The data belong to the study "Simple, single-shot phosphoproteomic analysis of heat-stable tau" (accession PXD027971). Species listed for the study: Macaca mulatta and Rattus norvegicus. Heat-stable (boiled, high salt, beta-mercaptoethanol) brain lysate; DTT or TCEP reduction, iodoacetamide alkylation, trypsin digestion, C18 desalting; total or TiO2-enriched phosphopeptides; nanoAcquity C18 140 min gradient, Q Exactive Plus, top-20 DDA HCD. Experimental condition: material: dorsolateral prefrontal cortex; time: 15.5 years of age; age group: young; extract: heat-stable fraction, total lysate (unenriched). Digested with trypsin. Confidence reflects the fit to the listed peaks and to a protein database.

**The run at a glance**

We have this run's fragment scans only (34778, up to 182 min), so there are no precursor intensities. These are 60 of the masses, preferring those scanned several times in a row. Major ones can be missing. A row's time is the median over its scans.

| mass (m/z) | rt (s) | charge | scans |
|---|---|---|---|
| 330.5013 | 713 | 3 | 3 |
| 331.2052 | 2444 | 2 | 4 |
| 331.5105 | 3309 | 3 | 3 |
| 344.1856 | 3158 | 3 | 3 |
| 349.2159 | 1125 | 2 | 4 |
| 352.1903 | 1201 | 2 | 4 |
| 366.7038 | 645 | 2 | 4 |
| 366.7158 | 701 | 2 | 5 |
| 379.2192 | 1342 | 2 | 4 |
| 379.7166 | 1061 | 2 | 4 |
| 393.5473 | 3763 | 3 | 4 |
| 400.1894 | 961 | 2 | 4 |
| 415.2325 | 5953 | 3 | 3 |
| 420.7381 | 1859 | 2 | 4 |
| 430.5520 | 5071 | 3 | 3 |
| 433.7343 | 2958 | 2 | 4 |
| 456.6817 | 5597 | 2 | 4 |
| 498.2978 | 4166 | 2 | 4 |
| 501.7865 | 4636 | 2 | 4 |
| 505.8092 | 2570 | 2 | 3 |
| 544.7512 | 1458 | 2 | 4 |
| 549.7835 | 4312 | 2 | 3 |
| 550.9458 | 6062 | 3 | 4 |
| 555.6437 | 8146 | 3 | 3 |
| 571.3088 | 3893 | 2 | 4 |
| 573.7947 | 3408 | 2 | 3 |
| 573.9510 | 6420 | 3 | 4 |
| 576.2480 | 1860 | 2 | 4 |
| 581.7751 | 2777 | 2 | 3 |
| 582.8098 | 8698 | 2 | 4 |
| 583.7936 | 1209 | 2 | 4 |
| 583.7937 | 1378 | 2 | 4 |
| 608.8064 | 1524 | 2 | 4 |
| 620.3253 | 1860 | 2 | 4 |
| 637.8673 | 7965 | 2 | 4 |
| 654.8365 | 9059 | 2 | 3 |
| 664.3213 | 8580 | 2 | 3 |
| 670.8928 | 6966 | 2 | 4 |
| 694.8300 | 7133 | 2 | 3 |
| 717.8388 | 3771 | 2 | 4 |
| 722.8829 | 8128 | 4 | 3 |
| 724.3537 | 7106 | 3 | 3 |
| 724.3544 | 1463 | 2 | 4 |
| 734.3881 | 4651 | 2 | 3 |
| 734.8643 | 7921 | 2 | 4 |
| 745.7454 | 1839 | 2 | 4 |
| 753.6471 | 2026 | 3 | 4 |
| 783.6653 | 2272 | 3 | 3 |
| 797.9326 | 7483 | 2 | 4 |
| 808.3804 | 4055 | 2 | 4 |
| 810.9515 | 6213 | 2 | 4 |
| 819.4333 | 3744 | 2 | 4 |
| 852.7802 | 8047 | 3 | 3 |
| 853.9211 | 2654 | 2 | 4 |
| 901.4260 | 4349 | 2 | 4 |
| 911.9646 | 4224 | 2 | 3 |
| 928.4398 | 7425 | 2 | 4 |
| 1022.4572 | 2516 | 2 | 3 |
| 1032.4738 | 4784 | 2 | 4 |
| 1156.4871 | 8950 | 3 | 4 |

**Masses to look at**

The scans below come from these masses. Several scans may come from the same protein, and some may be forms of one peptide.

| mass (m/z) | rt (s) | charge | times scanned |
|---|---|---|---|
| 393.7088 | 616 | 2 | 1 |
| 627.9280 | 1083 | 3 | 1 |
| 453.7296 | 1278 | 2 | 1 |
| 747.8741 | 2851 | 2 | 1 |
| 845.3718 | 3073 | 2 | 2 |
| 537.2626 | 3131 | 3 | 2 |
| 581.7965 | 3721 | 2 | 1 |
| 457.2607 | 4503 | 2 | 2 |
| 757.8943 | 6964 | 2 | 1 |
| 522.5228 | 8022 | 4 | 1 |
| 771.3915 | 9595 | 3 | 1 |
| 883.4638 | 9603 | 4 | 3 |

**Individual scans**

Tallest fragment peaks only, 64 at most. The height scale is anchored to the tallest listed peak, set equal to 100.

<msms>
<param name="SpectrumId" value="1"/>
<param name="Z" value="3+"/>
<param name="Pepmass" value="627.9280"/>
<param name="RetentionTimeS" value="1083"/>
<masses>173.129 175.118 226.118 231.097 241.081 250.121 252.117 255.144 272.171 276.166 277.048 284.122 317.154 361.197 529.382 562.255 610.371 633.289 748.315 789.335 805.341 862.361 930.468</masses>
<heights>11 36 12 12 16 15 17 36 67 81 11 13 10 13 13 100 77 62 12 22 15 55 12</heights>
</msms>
Assignments: y1 at 175.12, a2 at 231.10, b2-H2O at 241.08, y2 at 276.17, y6 2+ at 317.15, y5 at 562.26, y6 at 633.29, y7 at 748.32, y8 at 805.34, y9 at 862.36
Candidate: EEENKSSSEGGDAGNDTR
Match confidence: 0.90

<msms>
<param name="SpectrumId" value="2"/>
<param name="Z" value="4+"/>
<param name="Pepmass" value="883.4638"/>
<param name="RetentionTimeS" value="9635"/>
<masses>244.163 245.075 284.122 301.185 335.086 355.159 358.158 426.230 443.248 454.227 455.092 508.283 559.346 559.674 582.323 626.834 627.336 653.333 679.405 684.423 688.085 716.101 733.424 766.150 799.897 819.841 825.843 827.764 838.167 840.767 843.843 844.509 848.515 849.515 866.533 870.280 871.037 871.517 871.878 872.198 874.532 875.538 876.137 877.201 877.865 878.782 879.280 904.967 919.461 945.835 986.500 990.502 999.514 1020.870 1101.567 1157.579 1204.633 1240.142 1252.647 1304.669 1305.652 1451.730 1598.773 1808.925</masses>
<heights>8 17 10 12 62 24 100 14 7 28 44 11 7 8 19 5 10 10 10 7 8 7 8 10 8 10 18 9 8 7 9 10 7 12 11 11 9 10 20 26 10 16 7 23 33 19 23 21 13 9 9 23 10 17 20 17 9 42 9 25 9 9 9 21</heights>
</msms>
Assignments: y2 at 244.16, PEG internal at 284.12, y3 at 301.19, PEGA internal at 355.16, b3 at 358.16, PEGAV internal at 454.23, PPANK internal at 508.28, PEGAVK internal at 582.32, y7 at 733.42, y14 2+ at 799.90, y16 2+ at 904.97, y17 2+ at 986.50, y9 at 999.51, y28 3+ at 1020.87, y30 3+ at 1101.57, y11 at 1157.58, y22 2+ at 1240.14, y12 at 1304.67, y13 at 1451.73, y14 at 1598.77, y16 at 1808.93
Candidate: IDELPEGAVKPPANKYPIFFFGTHETAFLGPK
Match confidence: 0.90

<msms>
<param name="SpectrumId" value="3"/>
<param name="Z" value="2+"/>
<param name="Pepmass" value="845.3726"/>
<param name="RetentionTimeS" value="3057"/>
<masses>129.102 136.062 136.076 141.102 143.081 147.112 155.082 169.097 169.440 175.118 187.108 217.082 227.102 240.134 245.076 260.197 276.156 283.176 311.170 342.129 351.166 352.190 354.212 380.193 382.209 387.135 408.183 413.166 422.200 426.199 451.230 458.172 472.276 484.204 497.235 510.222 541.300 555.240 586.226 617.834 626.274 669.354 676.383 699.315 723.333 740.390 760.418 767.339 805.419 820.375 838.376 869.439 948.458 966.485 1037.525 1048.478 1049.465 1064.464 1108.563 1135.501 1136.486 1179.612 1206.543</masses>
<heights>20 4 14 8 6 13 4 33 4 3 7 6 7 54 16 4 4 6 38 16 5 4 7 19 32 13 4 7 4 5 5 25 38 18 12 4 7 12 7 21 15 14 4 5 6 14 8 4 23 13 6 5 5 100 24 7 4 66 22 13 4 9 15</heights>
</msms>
Assignments: y1-H2O at 129.10, PA-CO internal at 141.10, AA internal at 143.08, y1 at 147.11, PA internal at 169.10, a2 at 217.08, EP internal at 227.10, PAA internal at 240.13, b2 at 245.08, y2 at 276.16, PAAA internal at 311.17, b3 at 342.13, PAAAA internal at 382.21, b4 at 413.17, PEAGA internal at 426.20, y4 at 472.28, b5 at 484.20, y5-H3PO4 at 541.30, b6 at 555.24, b7 at 626.27, y7-H3PO4 at 669.35, b8 at 723.33, y8-H3PO4 at 740.39, y7 at 767.34, y8 at 838.38, y9-H3PO4 at 869.44, y10-H3PO4 at 966.49, y11-H3PO4 at 1037.53, y10 at 1064.46, y12-H3PO4 at 1108.56, y11 at 1135.50, y13-H3PO4 at 1179.61, y12 at 1206.54
Candidate: DEPAAAAPEAGAS(ph)PVEK
Match confidence: 0.99

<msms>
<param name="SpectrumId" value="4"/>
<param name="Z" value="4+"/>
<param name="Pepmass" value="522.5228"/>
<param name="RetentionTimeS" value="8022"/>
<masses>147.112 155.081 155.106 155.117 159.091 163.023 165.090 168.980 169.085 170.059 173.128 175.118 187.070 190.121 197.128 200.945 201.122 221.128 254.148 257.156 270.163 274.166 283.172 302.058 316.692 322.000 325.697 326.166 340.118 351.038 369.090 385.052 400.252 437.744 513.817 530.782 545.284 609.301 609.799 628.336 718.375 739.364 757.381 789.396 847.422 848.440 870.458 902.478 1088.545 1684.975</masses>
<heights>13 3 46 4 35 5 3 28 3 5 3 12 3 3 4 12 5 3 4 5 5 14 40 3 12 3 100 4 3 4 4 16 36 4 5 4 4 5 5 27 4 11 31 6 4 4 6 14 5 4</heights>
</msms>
Assignments: y1 at 147.11, Imm-W at 159.09, PGV internal at 254.15, y4 at 400.25, b10 2+ at 609.30, b10 2+ isotope at 609.80, y6 at 628.34, y7-H2O at 739.36, y7 at 757.38, b7 at 789.40, y8 at 870.46, b8 at 902.48, b9 at 1088.55
Candidate: RKGFNEGLWEIENNPGVK
Match confidence: 0.90

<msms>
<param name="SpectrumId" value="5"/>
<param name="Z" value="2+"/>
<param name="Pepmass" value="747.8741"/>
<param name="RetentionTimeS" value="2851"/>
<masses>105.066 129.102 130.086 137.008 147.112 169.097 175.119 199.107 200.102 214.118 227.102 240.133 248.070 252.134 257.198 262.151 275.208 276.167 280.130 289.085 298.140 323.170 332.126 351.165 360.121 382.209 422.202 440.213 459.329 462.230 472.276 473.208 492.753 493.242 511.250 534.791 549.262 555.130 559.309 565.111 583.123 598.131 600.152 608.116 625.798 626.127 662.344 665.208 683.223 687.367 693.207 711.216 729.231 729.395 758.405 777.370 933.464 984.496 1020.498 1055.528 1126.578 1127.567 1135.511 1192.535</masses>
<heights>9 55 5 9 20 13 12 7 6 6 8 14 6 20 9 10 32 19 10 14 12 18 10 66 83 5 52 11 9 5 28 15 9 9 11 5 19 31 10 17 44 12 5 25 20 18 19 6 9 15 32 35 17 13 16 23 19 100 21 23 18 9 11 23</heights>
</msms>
Assignments: y1-H2O at 129.10, y1-NH3 at 130.09, y1 at 147.11, a2 at 199.11, AGA internal at 200.10, AAA internal at 214.12, b2 at 227.10, PAA internal at 240.13, b3-H2O at 280.13, b3 at 298.14, b4-H2O at 351.17, PAAAA internal at 382.21, b5-H2O at 422.20, b5 at 440.21, y4 at 472.28, y10 2+ at 492.75, b6-H2O at 493.24, b6 at 511.25, y5 at 559.31, y7 at 687.37, y8 at 758.41, y10 at 984.50, y11 at 1055.53, y12 at 1126.58
Candidate: EPAAAAPEAGASPVEK
Match confidence: 0.99

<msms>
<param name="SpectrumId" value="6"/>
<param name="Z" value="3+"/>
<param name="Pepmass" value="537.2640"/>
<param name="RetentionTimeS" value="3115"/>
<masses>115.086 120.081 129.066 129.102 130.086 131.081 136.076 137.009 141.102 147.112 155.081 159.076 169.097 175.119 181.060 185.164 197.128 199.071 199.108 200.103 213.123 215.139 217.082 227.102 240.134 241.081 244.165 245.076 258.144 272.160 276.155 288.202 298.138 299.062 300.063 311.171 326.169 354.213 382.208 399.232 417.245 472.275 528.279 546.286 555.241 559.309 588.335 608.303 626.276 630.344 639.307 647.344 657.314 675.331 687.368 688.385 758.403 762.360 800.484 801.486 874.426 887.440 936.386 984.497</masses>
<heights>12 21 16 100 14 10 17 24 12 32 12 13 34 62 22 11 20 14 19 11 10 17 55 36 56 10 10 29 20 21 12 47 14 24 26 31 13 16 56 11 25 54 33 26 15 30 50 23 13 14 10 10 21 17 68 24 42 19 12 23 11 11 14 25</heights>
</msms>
Compared with scan 3, this peptide measures about 79.96 Da lighter. Recurring here: scan 3's b2, b6, b7, y1, y2 and y4. Moved by the same mass: scan 3's y7 to 687.37, y8 to 758.40, y10 to 984.50.
Assignments: y1-H2O at 129.10, y1-NH3 at 130.09, y1 at 147.11, AGA internal at 200.10, a2 at 217.08, PAA internal at 240.13, b2 at 245.08, y2-H2O at 258.14, y2 at 276.16, EPA internal at 298.14, PAAA internal at 311.17, PVE internal at 326.17, PAAAA internal at 382.21, y4 at 472.28, b6 at 555.24, y5 at 559.31, b7 at 626.28, y6 at 630.34, y7 at 687.37, y8 at 758.40, y9 at 887.44, y10 at 984.50
Candidate: DEPAAAAPEAGASPVEK
Match confidence: 0.99

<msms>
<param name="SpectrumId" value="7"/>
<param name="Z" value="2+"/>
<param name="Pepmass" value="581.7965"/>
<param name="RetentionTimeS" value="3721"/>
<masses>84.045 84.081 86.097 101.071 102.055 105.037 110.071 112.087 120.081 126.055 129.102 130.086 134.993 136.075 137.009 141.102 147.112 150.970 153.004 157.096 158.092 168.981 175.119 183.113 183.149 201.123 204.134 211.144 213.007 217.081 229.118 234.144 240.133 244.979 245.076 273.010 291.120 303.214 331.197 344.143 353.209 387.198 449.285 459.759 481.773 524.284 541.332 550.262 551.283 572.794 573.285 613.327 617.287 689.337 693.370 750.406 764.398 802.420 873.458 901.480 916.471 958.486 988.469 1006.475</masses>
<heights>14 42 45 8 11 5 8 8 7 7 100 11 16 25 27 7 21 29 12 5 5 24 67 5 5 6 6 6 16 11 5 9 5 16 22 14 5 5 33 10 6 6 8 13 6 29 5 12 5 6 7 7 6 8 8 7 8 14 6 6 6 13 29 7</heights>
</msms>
Assignments: -
Candidate: none found

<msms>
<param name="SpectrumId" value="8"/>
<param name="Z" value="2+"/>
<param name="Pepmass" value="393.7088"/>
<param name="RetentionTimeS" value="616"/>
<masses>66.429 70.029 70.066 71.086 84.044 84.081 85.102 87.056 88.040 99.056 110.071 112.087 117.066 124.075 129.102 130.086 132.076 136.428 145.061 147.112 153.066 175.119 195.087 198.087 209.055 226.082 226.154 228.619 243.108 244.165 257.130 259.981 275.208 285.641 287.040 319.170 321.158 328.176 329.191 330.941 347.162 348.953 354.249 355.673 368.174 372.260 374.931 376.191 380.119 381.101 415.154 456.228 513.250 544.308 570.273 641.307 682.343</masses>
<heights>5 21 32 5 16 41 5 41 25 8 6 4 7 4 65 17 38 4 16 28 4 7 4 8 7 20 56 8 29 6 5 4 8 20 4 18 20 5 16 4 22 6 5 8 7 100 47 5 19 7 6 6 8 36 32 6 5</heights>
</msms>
Assignments: Imm-P at 70.07, Imm-Q-NH3 at 84.04, Imm-K-NH3 at 84.08, a1 at 87.06, Imm-D at 88.04, y1-H2O at 129.10, y1-NH3 at 130.09, y1 at 147.11, b2-NH3 at 226.08, b2 at 243.11, y2 at 275.21, y6-NH3 2+ at 328.18, y3-H2O at 354.25, y3 at 372.26, b4 at 415.15, y5 at 544.31
Candidate: NQGDPKK
Match confidence: 0.95

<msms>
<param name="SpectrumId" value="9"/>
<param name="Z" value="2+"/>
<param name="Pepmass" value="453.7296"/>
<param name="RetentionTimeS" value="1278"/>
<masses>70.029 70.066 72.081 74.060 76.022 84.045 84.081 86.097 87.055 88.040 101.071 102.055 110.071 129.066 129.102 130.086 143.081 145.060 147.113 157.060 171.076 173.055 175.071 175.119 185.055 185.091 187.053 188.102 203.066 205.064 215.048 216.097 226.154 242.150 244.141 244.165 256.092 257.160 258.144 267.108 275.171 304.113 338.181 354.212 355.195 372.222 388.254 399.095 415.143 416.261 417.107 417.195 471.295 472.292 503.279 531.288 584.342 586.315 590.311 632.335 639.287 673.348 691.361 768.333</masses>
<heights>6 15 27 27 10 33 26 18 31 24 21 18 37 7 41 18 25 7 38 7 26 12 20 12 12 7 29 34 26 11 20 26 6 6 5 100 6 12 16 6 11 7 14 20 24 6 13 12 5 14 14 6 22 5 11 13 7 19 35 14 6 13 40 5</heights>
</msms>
Assignments: Imm-T at 74.06, Imm-Q-NH3 at 84.05, Imm-K-NH3 at 84.08, Imm-L/I at 86.10, a1 at 87.06, Imm-D at 88.04, Imm-Q at 101.07, y1-H2O at 129.10, y1-NH3 at 130.09, y1 at 147.11, a2 at 188.10, b2 at 216.10, y2-H2O at 257.16, y2-NH3 at 258.14, y2 at 275.17, TSD internal at 304.11, y3 at 388.25, TSDL internal at 417.20, y4 at 503.28, y5 at 590.31, y6-H2O at 673.35, y6 at 691.36
Candidate: NTTSDLQK
Match confidence: 0.99

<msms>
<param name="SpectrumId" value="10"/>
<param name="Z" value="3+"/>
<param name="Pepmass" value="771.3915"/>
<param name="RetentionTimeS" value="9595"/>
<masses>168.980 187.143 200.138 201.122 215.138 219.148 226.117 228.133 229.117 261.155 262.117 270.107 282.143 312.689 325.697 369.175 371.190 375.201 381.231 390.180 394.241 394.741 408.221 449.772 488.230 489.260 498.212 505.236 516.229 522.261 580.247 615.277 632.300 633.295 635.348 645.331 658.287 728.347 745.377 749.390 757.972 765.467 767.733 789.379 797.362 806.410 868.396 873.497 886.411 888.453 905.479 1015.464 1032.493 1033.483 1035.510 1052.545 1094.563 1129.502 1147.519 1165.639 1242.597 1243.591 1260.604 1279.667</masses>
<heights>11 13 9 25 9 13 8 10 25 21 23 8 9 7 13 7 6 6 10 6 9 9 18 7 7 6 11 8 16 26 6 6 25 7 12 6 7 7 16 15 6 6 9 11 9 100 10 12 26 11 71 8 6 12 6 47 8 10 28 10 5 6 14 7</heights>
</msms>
Assignments: NL-CO internal at 200.14, a2 at 201.12, NL internal at 228.13, b2 at 229.12, y2 at 261.16, FN internal at 262.12, b4-H2O at 369.18, PTTA internal at 371.19, y6 2+ at 375.20, y3 at 408.22, a5 at 488.23, b5-H2O at 498.21, y4-NH3 at 505.24, b5 at 516.23, y4 at 522.26, PTTAFN internal at 632.30, y5 at 635.35, y6 at 749.39, y7-NH3 at 789.38, b8-H2O at 797.36, y7 at 806.41, b9-H2O at 868.40, b9 at 886.41, y8-NH3 at 888.45, y8 at 905.48, b10-H2O at 1015.46, b10 at 1033.48, y9-NH3 at 1035.51, y9 at 1052.55, b11-H2O at 1129.50, b11 at 1147.52, y10 at 1165.64, b12-H2O at 1242.60, b12-H2O isotope at 1243.59, b12 at 1260.60, y11 at 1279.67
Candidate: VEGTEPTTAFNLFVGNLNFNK
Match confidence: 0.99

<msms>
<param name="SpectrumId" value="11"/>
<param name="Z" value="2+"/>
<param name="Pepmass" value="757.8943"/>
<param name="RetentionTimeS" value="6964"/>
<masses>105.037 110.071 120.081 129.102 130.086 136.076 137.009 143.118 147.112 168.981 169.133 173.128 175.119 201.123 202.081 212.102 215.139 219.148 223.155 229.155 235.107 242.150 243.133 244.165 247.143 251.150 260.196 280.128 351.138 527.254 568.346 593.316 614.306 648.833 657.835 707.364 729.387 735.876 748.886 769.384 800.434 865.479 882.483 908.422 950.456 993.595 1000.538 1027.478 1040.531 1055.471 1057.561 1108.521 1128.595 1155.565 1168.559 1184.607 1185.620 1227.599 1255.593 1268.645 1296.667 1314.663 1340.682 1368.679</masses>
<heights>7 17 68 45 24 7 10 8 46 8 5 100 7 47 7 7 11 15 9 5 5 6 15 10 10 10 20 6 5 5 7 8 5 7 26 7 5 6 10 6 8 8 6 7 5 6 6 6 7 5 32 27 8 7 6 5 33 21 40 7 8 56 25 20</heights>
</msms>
Assignments: Imm-H at 110.07, Imm-F at 120.08, y1-H2O at 129.10, y1-NH3 at 130.09, y1 at 147.11, a2 at 219.15, b2 at 247.14, y5 at 527.25, parent-H2O 2+ at 748.89, y7 at 769.38, y10 at 1040.53, y11 at 1155.57, y12 at 1268.65, a13 at 1340.68, b13 at 1368.68
Candidate: FVLDSAILEGGHEK
Match confidence: 0.99

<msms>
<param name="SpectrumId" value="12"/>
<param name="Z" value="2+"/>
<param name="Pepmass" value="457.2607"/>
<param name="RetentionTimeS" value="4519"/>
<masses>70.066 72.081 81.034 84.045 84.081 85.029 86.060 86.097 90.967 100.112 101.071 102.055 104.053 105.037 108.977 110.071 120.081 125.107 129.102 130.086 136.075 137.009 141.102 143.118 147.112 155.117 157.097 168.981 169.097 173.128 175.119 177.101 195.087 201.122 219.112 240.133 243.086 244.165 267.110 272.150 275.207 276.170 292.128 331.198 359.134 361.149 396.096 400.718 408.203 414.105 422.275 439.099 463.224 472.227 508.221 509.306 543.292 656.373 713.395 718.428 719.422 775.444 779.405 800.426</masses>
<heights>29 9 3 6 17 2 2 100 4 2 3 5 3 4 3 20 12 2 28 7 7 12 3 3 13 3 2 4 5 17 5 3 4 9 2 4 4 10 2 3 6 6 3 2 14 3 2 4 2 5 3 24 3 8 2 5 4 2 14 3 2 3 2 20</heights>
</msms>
Assignments: Imm-K-NH3 at 84.08, Imm-L/I at 86.10, Imm-F at 120.08, y1-H2O at 129.10, y1-NH3 at 130.09, y1 at 147.11, a2 at 173.13, b2 at 201.12, b3-H2O at 240.13, y2 at 275.21, FK internal at 276.17, SGF internal at 292.13, y7 2+ at 400.72, y3 at 422.28, y4 at 509.31, y5 at 656.37, y6 at 713.40, y7 at 800.43
Candidate: LSGFSFKK
Match confidence: 0.99

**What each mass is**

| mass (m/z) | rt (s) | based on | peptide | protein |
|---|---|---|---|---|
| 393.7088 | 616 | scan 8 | NQGDPKK | NCL |
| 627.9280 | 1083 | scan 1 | EEENKSSSEGGDAGNDTR | HDGFL3 |
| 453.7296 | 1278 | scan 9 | NTTSDLQK | HDGFL3 |
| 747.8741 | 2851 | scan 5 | EPAAAAPEAGASPVEK | MARCKS |
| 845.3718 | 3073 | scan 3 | DEPAAAAPEAGAS(ph)PVEK | MARCKS |
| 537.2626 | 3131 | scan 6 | DEPAAAAPEAGASPVEK | MARCKS |
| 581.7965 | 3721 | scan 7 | unknown | - |
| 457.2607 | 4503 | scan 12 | LSGFSFKK | MARCKS |
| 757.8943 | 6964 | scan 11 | FVLDSAILEGGHEK | PrdX deacylase domain-containing protein 1 (F6QKH0) |
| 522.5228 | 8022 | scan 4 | RKGFNEGLWEIENNPGVK | HDGFL3 |
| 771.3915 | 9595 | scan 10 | VEGTEPTTAFNLFVGNLNFNK | NCL |
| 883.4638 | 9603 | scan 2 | IDELPEGAVKPPANKYPIFFFGTHETAFLGPK | HDGFL3 |

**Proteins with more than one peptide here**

- Scans 1, 2, 4 and 9: 4 peptides of HDGF like 3 (HDGFL3, F7EE47). These scans cover residues 29-60, 78-95 and 173-198 of its 212 residues.
- Scans 3, 5, 6 and 12: 3 peptides of Myristoylated alanine-rich C-kinase substrate (MARCKS, A0A1D5Q102). These scans cover residues 88-104 and 165-172 of its 331 residues.
- Scans 8 and 10: 2 peptides of Nucleolin (NCL, H9H3Z4). These scans cover residues 10-16 and 299-319 of its 711 residues.